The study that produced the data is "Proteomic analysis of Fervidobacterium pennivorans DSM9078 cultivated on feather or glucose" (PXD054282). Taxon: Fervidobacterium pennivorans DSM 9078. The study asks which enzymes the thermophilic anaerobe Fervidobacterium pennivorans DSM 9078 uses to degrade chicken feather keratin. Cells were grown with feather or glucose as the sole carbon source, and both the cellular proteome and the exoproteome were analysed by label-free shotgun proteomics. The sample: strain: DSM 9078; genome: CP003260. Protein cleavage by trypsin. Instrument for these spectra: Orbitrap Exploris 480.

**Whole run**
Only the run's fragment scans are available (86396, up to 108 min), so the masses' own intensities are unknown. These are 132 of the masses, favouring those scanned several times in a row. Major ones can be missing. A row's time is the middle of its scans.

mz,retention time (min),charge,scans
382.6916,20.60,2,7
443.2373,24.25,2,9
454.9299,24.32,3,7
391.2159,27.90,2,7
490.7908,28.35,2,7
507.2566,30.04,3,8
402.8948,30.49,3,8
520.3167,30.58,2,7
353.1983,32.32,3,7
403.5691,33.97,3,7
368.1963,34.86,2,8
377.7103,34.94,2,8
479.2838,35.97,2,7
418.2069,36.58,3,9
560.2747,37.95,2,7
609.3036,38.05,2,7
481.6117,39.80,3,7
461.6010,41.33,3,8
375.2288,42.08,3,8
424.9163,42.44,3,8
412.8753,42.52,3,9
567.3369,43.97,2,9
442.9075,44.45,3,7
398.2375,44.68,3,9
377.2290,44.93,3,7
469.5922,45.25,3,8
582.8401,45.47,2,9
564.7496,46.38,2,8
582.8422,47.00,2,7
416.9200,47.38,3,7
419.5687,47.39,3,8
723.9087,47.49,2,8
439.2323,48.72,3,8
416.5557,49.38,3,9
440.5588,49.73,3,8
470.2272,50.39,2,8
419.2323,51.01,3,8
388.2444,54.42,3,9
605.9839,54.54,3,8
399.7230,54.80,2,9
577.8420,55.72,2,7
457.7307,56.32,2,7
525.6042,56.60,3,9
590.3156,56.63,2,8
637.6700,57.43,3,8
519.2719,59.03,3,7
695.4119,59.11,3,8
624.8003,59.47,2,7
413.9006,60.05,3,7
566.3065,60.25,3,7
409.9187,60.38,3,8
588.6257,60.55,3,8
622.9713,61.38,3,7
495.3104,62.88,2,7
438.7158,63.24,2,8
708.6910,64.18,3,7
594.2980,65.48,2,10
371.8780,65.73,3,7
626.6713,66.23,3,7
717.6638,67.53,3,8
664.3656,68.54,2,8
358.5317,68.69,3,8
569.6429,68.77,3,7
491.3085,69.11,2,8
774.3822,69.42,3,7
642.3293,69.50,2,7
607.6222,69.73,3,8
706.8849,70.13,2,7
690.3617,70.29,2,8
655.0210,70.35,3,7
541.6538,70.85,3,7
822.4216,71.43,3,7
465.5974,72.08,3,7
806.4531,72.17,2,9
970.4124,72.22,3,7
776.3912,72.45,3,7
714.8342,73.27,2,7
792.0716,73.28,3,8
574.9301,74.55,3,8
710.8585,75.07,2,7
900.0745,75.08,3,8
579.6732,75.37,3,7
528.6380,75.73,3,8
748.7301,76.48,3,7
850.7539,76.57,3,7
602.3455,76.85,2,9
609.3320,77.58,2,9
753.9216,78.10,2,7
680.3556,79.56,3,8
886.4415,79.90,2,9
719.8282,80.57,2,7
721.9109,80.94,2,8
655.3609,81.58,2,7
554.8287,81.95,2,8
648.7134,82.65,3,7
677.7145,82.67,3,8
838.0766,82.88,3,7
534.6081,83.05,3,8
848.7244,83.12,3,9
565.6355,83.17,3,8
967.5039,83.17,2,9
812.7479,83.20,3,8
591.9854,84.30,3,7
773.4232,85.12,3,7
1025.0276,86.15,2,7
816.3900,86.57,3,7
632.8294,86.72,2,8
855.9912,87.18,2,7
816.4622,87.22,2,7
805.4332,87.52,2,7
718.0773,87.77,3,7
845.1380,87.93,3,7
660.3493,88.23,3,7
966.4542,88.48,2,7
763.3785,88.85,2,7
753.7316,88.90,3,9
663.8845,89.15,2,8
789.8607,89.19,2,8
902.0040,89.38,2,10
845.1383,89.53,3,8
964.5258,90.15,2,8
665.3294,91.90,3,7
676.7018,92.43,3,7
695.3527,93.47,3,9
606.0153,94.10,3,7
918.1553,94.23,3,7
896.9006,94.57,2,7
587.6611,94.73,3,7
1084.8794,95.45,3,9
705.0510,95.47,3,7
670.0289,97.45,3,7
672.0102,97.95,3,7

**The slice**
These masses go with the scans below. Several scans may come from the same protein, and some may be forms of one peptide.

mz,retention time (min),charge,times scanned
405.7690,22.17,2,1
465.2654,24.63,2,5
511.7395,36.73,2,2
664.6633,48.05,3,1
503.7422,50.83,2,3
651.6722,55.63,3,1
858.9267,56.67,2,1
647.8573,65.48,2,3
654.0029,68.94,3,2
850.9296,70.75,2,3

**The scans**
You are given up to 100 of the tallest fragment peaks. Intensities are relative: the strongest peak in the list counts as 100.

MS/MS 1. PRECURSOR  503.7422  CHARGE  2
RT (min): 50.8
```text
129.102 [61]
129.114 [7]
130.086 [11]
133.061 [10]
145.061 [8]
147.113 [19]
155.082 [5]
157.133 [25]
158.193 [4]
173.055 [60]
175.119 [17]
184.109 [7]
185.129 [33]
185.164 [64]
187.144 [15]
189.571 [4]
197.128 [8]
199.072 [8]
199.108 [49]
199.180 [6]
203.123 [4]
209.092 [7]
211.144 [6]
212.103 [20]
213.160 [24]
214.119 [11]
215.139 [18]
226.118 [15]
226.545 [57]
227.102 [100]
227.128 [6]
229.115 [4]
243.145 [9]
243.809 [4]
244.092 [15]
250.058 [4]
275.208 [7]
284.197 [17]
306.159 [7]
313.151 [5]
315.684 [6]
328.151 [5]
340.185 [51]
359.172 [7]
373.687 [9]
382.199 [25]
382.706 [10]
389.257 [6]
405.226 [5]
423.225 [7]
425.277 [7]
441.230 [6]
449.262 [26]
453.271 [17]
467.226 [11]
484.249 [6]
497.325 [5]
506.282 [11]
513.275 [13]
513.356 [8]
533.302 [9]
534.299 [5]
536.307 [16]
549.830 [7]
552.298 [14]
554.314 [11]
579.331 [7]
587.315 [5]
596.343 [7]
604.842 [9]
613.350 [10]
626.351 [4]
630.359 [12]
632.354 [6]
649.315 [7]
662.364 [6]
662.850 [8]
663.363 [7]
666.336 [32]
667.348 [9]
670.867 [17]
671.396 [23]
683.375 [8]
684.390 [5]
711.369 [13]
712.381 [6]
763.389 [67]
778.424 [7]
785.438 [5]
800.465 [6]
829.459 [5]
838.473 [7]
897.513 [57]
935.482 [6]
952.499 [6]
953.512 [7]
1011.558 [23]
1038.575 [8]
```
Identified fragments: y1+ = 175.119, y2+ = 306.159, y3+ = 405.226, y4+ = 552.298, y5+ = 666.336, y6+ = 763.389, y6++ = 382.199, b2+ = 173.055, b3+ = 244.092, y5-NH3+ = 649.315, y6-NH3++ = 373.687, a2+ = 145.061, immonium R = 129.114
Plausible peptides:
* DGAPNFVMR - 99%
Protein: Cupin domain-containing protein (Ferpe_1251, H9UCU3)
Looks chimeric with: VIAIVNPESAPLKR [z=3] - b2+ = 213.160, b3+ = 284.197, y7+ = 800.465, y8+ = 897.513, y9+ = 1011.558

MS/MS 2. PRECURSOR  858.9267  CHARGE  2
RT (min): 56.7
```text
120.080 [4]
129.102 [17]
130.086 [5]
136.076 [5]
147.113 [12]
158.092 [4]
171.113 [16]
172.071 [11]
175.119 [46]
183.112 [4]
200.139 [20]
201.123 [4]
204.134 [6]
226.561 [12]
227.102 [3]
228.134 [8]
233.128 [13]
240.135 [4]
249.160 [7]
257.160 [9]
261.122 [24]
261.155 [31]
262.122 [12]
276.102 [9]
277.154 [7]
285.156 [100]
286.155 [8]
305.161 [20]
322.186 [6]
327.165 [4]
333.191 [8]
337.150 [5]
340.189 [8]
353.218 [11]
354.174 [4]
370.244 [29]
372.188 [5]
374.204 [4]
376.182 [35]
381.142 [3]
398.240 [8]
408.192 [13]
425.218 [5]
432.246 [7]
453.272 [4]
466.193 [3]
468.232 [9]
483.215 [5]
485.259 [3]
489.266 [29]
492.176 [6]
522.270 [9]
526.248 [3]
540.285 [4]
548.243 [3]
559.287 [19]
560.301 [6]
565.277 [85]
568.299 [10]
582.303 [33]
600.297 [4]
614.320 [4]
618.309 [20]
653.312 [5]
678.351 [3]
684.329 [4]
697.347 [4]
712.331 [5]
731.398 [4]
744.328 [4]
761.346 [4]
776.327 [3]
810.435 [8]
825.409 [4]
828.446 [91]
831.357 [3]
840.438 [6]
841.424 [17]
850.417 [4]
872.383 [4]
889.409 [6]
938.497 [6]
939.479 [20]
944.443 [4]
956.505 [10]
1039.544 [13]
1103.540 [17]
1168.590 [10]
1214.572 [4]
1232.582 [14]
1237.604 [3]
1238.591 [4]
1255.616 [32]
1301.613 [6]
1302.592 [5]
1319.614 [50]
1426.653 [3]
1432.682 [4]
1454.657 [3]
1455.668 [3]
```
Identified fragments: y1+ = 147.113, y2+ = 204.134, y3+ = 261.155, y4+ = 376.182, y5+ = 489.266, y6+ = 618.309, y7+ = 731.398, y8+ = 828.446, y9+ = 956.505, y10+ = 1103.540, y11+ = 1232.582, y12+ = 1319.614, b2+ = 171.113, b3+ = 285.156, b4+ = 398.240, b7+ = 761.346, b8+ = 889.409, y1-H2O+ = 129.102, y1-NH3+ = 130.086, y6-H2O+ = 600.297, y8-H2O+ = 810.435, y9-H2O+ = 938.497, y9-NH3+ = 939.479, y10-CH4SO+ = 1039.544, y11-CH4SO+ = 1168.590, y11-H2O+ = 1214.572, y12-CH4SO+ = 1255.616, y12-H2O+ = 1301.613, y12-NH3+ = 1302.592, b7-CH4SO+ = 697.347, b7-NH3+ = 744.328, b8-CH4SO+ = 825.409, b8-NH3+ = 872.383, a3+ = 257.160, a4+ = 370.244, precursor-NH3++ = 850.417, GN internal = 172.071, IS-H2O internal = 183.112, NI-CO internal = 200.139, IS internal = 201.123, NI internal = 228.134, M[Oxidation]Q internal = 276.102, PLE internal = 340.189, GNIS internal = 372.188, PLEI internal = 453.272, SEM[Oxidation]Q internal = 492.176, PLEID internal = 568.299
Plausible peptides:
* IGNISEM[Oxidation]QPLEIDGGK - 99%
Protein: Cupin domain-containing protein (Ferpe_1251, H9UCU3)

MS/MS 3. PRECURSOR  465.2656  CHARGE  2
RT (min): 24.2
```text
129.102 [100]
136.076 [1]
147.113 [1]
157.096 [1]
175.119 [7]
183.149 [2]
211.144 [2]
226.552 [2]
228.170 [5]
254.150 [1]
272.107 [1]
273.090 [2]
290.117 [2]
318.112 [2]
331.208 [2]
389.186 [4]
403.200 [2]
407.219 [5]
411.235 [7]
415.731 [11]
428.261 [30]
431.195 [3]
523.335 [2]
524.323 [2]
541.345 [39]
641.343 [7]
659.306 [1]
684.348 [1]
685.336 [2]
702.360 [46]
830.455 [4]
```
Identified fragments: nothing assigned
Plausible peptides: no peptide assigned

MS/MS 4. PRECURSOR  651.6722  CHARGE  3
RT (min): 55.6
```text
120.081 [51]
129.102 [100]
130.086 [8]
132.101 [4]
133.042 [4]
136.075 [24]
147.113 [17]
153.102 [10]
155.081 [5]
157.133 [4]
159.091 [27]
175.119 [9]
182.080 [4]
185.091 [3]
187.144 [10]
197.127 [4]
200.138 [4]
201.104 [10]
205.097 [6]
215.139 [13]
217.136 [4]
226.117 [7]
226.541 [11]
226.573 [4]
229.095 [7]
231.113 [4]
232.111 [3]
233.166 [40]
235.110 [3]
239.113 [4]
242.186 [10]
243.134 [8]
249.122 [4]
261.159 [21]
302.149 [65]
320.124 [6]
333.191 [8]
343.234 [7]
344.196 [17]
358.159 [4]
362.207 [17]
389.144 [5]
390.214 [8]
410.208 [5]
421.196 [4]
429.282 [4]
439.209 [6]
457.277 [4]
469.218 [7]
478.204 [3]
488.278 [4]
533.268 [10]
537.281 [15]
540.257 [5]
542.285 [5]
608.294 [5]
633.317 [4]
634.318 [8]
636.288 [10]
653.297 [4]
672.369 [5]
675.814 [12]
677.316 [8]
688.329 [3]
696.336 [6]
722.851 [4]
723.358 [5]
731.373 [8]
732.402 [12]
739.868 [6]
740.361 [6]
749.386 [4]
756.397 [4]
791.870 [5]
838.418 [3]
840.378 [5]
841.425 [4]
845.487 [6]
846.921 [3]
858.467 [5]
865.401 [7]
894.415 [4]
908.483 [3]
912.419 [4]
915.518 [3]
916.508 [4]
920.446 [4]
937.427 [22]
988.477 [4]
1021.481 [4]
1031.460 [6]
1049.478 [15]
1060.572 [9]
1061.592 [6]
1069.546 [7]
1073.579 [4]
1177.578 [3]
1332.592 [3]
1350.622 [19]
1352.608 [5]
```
Identified fragments: y1+ = 205.097, y2+ = 302.149, y3+ = 439.209, y4+ = 540.257, y5+ = 677.316, y6+ = 840.378, y7+ = 937.427, y7++ = 469.218, y12+ = 1350.622, y12++ = 675.814, y13++ = 739.868, y15++ = 846.921, b2+ = 261.159, b3+ = 362.207, y3-H2O+ = 421.196, y15-NH3++ = 838.418, b3-H2O+ = 344.196, b4-H2O+ = 457.277, b14-NH3++ = 749.386, a2+ = 233.166, PG internal = 155.081, TL-CO internal = 187.144, TL-H2O internal = 197.127, TL internal = 215.139, PGA internal = 226.117, FT-H2O internal = 231.113, HT internal = 239.113, LK internal = 242.186, FT internal = 249.122, TLK internal = 343.234, PYHTH internal = 636.288, immonium F = 120.081, immonium Y = 136.075, immonium W = 159.091
Plausible peptides:
* LFTLKPGASTPYHTHPW - 99%
Protein: Cupin domain-containing protein (Ferpe_1251, H9UCU3)

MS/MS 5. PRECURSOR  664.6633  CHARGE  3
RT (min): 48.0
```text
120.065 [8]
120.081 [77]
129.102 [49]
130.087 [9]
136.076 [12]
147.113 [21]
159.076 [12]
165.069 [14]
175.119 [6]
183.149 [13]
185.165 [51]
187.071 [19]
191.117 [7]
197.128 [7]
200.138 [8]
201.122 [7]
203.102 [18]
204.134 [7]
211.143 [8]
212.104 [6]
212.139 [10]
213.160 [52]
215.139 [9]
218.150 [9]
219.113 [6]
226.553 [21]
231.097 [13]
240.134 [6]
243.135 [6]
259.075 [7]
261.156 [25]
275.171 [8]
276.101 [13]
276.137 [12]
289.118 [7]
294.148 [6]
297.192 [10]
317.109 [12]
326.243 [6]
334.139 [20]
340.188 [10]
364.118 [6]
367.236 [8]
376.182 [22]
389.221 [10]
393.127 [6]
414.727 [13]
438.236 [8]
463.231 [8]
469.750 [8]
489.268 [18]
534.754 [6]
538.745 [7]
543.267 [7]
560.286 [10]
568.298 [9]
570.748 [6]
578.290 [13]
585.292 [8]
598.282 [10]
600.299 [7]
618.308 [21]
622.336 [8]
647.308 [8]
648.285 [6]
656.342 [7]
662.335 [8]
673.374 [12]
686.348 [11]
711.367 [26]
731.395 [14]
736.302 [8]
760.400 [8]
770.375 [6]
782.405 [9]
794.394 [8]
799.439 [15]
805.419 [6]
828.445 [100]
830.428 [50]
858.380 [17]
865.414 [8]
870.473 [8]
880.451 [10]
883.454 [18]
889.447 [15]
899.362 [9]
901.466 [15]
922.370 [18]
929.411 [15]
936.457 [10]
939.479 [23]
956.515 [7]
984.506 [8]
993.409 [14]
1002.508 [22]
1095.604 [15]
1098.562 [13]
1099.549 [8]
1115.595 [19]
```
Relative to scan 2, the neutral mass is about 275.13 Da heavier. The peaks in common include scan 2's y2+, y3+, y4+, y5+, y6+, y7+, y8+ and y9+. Shifted by that mass: that scan's b3+ to 560.286 (b5+ here), b4+ to 673.374 (b6+ here).
Identified fragments: y1+ = 147.113, y2+ = 204.134, y3+ = 261.156, y4+ = 376.182, y5+ = 489.268, y6+ = 618.308, y7+ = 731.395, y8+ = 828.445, y8++ = 414.727, y9+ = 956.515, b2+ = 276.137, b3+ = 389.221, b5+ = 560.286, b6+ = 673.374, b7+ = 760.400, b8+ = 889.447, y1-H2O+ = 129.102, y1-NH3+ = 130.087, y6-H2O+ = 600.299, y9-NH3+ = 939.479, y9-H2O++ = 469.750, b2-CH4SO+ = 212.139, b6-NH3+ = 656.342, PLE internal = 340.188, SEM[Oxidation] internal = 364.118, PLEID internal = 568.298
Plausible peptides:
* M[Oxidation]KIGNISEM[Oxidation]QPLEIDGGK - 99%
Protein: Cupin domain-containing protein (Ferpe_1251, H9UCU3)
Looks chimeric with: TENNALTFYQK [z=2] - b2+ = 231.097, y2+ = 275.171, y3+ = 438.236, y5+ = 686.348, y6+ = 799.439, y7+ = 870.473, y9+ = 1098.562

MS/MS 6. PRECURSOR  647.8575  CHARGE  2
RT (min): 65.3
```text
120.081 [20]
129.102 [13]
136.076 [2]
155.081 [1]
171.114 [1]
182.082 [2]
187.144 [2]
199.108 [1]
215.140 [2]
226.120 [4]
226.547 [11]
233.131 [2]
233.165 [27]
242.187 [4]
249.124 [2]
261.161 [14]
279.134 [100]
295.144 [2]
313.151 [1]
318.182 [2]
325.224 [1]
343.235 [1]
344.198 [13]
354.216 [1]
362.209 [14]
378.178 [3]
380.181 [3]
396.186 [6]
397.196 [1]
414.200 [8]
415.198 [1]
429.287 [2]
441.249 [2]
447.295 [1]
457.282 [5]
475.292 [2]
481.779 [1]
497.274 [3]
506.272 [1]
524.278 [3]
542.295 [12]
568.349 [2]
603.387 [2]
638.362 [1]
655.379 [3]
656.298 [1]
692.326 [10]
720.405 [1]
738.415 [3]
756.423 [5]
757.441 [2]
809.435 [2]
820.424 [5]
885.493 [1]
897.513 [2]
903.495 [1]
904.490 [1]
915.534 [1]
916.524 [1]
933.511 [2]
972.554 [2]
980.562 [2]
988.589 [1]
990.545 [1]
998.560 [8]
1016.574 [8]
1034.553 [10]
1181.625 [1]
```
Compared with scan 4, this peptide measures about 658.29 Da lighter. The peaks in common include scan 4's b2+ and b3+. Moved by the same mass: scan 4's y6+ to 182.082 (y1+ here), y7+ to 279.134 (y2+ here), y12+ to 692.326 (y7+ here).
Identified fragments: y1+ = 182.082, y2+ = 279.134, y3+ = 380.181, y7+ = 692.326, y8+ = 820.424, y9+ = 933.511, y10+ = 1034.553, y11+ = 1181.625, b2+ = 261.161, b3+ = 362.209, b4+ = 475.292, b5+ = 603.387, b9+ = 915.534, b10+ = 1016.574, b3-H2O+ = 344.198, b4-H2O+ = 457.282, b10-H2O+ = 998.560, a2+ = 233.165, a4+ = 447.295, a10+ = 988.589, PG internal = 155.081, TP-CO internal = 171.114, TL-CO internal = 187.144, TP internal = 199.108, TL internal = 215.140, PGA internal = 226.120, LK internal = 242.187, FT internal = 249.124, PGAS internal = 313.151, TLK-H2O internal = 325.224, TLK internal = 343.235, KPGA internal = 354.216, PGAST internal = 414.200, immonium F = 120.081, immonium Y = 136.076
Plausible peptides:
* LFTLKPGASTPY - 99%
Protein: Cupin domain-containing protein (Ferpe_1251, H9UCU3)

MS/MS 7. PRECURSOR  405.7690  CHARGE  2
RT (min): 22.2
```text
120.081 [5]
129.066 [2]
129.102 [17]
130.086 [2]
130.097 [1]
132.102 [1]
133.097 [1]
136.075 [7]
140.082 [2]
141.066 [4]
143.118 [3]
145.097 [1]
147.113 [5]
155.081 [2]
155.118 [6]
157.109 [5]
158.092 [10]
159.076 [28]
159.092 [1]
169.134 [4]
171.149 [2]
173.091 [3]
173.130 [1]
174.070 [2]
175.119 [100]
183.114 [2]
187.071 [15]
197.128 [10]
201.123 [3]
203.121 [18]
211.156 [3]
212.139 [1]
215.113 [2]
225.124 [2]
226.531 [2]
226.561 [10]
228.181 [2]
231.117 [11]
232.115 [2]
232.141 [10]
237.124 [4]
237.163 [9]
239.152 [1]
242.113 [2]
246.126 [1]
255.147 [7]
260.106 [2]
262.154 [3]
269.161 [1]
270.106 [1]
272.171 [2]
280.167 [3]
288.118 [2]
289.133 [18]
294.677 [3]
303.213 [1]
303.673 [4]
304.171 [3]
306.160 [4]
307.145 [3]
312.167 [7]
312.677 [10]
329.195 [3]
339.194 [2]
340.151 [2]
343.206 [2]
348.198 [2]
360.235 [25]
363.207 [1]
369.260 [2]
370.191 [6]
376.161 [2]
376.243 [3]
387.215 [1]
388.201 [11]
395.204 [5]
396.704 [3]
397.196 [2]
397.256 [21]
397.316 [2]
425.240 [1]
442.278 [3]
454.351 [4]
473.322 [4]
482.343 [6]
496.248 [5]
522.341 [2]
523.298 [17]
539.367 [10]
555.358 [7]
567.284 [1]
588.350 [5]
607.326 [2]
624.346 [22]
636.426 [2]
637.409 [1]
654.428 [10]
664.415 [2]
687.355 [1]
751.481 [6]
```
Identified fragments: y1+ = 175.119, y2+ = 272.171, y3+ = 329.195, y4+ = 442.278, y5+ = 555.358, y6+ = 654.428, b3+ = 369.260, b4+ = 482.343, b5+ = 539.367, b6+ = 636.426, y1-H2O+ = 157.109, y1-NH3+ = 158.092, y2-NH3+ = 255.147, y3-NH3+ = 312.167, y6-NH3+ = 637.409, b2-NH3+ = 239.152, b5-NH3+ = 522.341, a2+ = 228.181, a4+ = 454.351, precursor-NH3++ = 397.256
Plausible peptides:
* RVLIGPR - 99%
Protein: Cupin domain-containing protein (Ferpe_1251, H9UCU3)

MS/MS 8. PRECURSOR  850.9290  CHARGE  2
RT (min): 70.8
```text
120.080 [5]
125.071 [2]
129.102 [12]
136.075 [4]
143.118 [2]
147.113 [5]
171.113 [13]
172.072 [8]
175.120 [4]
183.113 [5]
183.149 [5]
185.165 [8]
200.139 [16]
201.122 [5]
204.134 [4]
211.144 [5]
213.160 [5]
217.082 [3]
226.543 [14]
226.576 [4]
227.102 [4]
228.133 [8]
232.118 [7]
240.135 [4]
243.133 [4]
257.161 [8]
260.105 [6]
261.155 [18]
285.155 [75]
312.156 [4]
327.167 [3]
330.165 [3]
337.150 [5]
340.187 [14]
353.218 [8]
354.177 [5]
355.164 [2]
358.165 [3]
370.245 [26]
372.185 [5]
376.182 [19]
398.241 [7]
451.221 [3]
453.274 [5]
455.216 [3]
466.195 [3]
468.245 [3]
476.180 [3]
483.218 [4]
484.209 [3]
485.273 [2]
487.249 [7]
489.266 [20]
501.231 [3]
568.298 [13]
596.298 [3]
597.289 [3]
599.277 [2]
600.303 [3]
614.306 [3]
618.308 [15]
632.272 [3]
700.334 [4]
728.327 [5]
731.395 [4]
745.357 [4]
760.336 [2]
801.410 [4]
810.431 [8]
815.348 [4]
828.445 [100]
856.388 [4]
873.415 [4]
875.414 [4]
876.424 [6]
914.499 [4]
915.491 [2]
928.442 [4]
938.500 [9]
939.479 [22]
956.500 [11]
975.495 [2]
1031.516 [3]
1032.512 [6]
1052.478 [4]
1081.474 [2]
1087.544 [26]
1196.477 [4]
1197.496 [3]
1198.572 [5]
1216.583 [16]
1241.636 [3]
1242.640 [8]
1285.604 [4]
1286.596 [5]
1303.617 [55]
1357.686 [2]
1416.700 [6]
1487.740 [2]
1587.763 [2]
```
Compared with scan 2, this peptide measures about 16.00 Da lighter. The peaks in common include scan 2's y2+, y3+, y4+, y5+, y6+, y7+, y8+ and y9+. Moved by the same mass: that scan's b7+ to 745.357, b8+ to 873.415, y10+ to 1087.544, y11+ to 1216.583, y12+ to 1303.617.
Identified fragments: y1+ = 147.113, y2+ = 204.134, y3+ = 261.155, y4+ = 376.182, y5+ = 489.266, y6+ = 618.308, y7+ = 731.395, y8+ = 828.445, y9+ = 956.500, y10+ = 1087.544, y11+ = 1216.583, y12+ = 1303.617, y13+ = 1416.700, y15+ = 1587.763, b2+ = 171.113, b3+ = 285.155, b4+ = 398.241, b5+ = 485.273, b7+ = 745.357, b8+ = 873.415, y1-H2O+ = 129.102, y6-H2O+ = 600.303, y8-H2O+ = 810.431, y9-H2O+ = 938.500, y9-NH3+ = 939.479, y11-H2O+ = 1198.572, y12-H2O+ = 1285.604, y12-NH3+ = 1286.596, y13-NH3++ = 700.334, b5-NH3+ = 468.245, b6-H2O+ = 596.298, b6-NH3+ = 597.289, b7-NH3+ = 728.327, b8-NH3+ = 856.388, a2+ = 143.118, a3+ = 257.161, a4+ = 370.245, GN internal = 172.072, IS-H2O internal = 183.113, PL-CO internal = 183.149, NI-CO internal = 200.139, IS internal = 201.122, PL internal = 211.144, SE internal = 217.082, NI internal = 228.133, LE internal = 243.133, MQ internal = 260.105, ISE-H2O internal = 312.156, ISE internal = 330.165, PLE internal = 340.187, GNIS internal = 372.185, SEMQ internal = 476.180, PLEID internal = 568.298
Plausible peptides:
* IGNISEMQPLEIDGGK - 99%
Protein: Cupin domain-containing protein (Ferpe_1251, H9UCU3)

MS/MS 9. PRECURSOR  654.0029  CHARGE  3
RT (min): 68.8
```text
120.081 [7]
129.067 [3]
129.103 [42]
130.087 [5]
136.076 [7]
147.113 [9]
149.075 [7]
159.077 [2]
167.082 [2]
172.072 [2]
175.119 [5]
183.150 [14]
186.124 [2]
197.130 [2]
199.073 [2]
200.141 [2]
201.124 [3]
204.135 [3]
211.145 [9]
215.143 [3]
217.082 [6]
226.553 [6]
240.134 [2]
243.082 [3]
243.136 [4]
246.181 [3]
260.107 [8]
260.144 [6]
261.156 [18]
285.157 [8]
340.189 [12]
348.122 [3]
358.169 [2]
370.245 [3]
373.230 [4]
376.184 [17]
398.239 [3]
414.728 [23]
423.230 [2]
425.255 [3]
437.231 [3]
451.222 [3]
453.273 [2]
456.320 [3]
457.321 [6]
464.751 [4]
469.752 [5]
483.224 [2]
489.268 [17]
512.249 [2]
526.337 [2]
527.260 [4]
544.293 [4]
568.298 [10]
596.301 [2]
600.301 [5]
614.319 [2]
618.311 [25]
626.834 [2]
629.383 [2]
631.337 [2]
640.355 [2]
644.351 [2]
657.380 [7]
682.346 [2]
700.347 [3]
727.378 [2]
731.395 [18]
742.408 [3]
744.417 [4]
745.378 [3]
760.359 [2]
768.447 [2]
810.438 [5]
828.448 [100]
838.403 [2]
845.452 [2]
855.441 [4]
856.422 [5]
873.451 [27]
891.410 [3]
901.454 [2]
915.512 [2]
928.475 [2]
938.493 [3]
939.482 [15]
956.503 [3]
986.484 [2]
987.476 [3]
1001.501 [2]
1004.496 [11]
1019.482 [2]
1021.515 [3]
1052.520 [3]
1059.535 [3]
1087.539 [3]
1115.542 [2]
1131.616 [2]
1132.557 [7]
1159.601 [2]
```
Against scan 5, this peptide measures about 31.98 Da lighter. Shared peaks include scan 5's y3+, y4+, y5+, y6+, y7+, y8+, y8++ and y9+.
Identified fragments: y1+ = 147.113, y2+ = 204.135, y3+ = 261.156, y4+ = 376.184, y5+ = 489.268, y6+ = 618.311, y7+ = 731.395, y8+ = 828.448, y8++ = 414.728, y9+ = 956.503, y10+ = 1087.539, b2+ = 260.144, b3+ = 373.230, b5+ = 544.293, b6+ = 657.380, b8+ = 873.451, b8++ = 437.231, b9+ = 1004.496, b10+ = 1132.557, y1-H2O+ = 129.103, y1-NH3+ = 130.087, y2-H2O+ = 186.124, y4-H2O+ = 358.169, y6-H2O+ = 600.301, y8-H2O+ = 810.438, y9-H2O+ = 938.493, y9-NH3+ = 939.482, y9-H2O++ = 469.752, y13-NH3++ = 700.347, b6-NH3+ = 640.355, b7-NH3+ = 727.378, b8-H2O+ = 855.441, b8-NH3+ = 856.422, b9-H2O+ = 986.484, a6+ = 629.383, a8+ = 845.452, GN internal = 172.072, PL-CO internal = 183.150, SE-H2O internal = 199.073, IS internal = 201.124, PL internal = 211.145, SE internal = 217.082, LE internal = 243.136, MQ internal = 260.107, IGN internal = 285.157, PLE internal = 340.189, SEM internal = 348.122, IGNI internal = 398.239, PLEI internal = 453.273, PLEID internal = 568.298
Plausible peptides:
* MKIGNISEMQPLEIDGGK - 99%
Protein: Cupin domain-containing protein (Ferpe_1251, H9UCU3)

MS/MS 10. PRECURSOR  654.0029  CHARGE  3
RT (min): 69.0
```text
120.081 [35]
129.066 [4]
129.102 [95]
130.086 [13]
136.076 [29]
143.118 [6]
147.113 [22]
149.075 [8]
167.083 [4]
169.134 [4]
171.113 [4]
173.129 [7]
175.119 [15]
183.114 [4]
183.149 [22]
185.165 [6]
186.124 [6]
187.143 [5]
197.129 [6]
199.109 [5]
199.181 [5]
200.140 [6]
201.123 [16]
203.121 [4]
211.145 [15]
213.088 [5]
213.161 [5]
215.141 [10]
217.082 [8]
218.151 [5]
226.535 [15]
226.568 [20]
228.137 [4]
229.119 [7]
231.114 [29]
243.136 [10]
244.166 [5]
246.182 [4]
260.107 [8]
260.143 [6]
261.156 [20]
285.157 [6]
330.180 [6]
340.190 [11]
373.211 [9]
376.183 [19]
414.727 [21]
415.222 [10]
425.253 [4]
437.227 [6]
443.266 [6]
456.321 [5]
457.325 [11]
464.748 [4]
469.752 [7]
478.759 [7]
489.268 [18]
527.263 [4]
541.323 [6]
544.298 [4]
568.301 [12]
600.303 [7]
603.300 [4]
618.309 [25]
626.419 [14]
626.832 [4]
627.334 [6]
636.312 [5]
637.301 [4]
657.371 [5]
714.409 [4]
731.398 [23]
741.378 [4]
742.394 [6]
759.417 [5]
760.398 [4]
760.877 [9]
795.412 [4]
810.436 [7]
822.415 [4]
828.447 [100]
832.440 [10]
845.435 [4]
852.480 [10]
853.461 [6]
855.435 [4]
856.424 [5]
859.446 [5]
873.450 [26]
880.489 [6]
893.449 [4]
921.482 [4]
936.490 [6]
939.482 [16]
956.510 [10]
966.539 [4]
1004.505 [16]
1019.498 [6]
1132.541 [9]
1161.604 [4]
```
The same precursor as scan 9 and at about the same time. The peaks in common include that scan's y3+, y4+, y5+, y6+, y7+, y8+, y8++ and y9+.
Identified fragments: y1+ = 147.113, y3+ = 261.156, y4+ = 376.183, y5+ = 489.268, y6+ = 618.309, y7+ = 731.398, y8+ = 828.447, y8++ = 414.727, y9+ = 956.510, y9++ = 478.759, b2+ = 260.143, b5+ = 544.298, b6+ = 657.371, b8+ = 873.450, b8++ = 437.227, b9+ = 1004.505, b10+ = 1132.541, y1-H2O+ = 129.102, y1-NH3+ = 130.086, y2-H2O+ = 186.124, y6-H2O+ = 600.303, y8-H2O+ = 810.436, y9-NH3+ = 939.482, y9-H2O++ = 469.752, b5-NH3+ = 527.263, b8-H2O+ = 855.435, b8-NH3+ = 856.424, IGN internal = 285.157, PLE internal = 340.190, PLEID internal = 568.301
Plausible peptides:
* MKIGNISEMQPLEIDGGK - 99%
Protein: Cupin domain-containing protein (Ferpe_1251, H9UCU3)

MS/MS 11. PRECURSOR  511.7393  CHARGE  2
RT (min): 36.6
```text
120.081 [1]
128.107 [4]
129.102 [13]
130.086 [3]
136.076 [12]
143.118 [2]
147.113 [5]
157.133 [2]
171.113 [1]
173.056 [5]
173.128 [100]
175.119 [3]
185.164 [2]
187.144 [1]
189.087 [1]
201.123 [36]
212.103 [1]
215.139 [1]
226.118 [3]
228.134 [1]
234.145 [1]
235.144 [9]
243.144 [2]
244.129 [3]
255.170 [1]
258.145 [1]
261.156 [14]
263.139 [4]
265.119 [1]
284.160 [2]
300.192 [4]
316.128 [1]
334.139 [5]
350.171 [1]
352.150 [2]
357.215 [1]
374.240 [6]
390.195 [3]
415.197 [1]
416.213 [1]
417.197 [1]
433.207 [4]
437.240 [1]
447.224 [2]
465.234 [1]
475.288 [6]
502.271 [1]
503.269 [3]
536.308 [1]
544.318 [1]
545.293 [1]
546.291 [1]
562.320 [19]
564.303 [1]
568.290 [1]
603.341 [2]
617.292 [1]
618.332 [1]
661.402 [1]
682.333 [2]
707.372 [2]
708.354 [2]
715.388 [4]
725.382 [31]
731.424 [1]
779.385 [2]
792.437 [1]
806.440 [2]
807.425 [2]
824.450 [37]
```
Against scan 1, this peptide measures about 15.99 Da heavier. Shared peaks include that scan's b2+ and y1+. Shifted by that mass, divided by the ion's charge: scan 1's y4+ to 568.290, y5+ to 682.333, y6+ to 779.385, y6++ to 390.195.
Identified fragments: y1+ = 175.119, y4+ = 568.290, y5+ = 682.333, y6+ = 779.385, y6++ = 390.195, b2+ = 173.056, y5-CH4SO+ = 618.332, y6-CH4SO+ = 715.388, y7-NH3++ = 417.197, immonium F = 120.081
Plausible peptides:
* DGAPNFVM[Oxidation]R - 90%
Protein: Cupin domain-containing protein (Ferpe_1251, H9UCU3)

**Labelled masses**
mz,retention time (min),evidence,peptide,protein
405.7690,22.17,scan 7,RVLIGPR,Cupin domain-containing protein (H9UCU3)
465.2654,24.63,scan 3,unknown,-
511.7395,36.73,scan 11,DGAPNFVM[Oxidation]R,Cupin domain-containing protein (H9UCU3)
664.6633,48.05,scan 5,M[Oxidation]KIGNISEM[Oxidation]QPLEIDGGK,Cupin domain-containing protein (H9UCU3)
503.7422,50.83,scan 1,DGAPNFVMR,Cupin domain-containing protein (H9UCU3)
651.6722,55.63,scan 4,LFTLKPGASTPYHTHPW,Cupin domain-containing protein (H9UCU3)
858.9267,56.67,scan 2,IGNISEM[Oxidation]QPLEIDGGK,Cupin domain-containing protein (H9UCU3)
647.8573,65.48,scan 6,LFTLKPGASTPY,Cupin domain-containing protein (H9UCU3)
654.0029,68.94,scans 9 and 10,MKIGNISEMQPLEIDGGK,Cupin domain-containing protein (H9UCU3)
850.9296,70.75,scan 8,IGNISEMQPLEIDGGK,Cupin domain-containing protein (H9UCU3)

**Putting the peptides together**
- Scans 1, 2, 4, 5, 6, 7, 8, 9, 10 and 11: 6 peptides of Cupin domain-containing protein (Ferpe_1251, H9UCU3). These scans cover residues 1-18 and 22-54 of its 112 residues.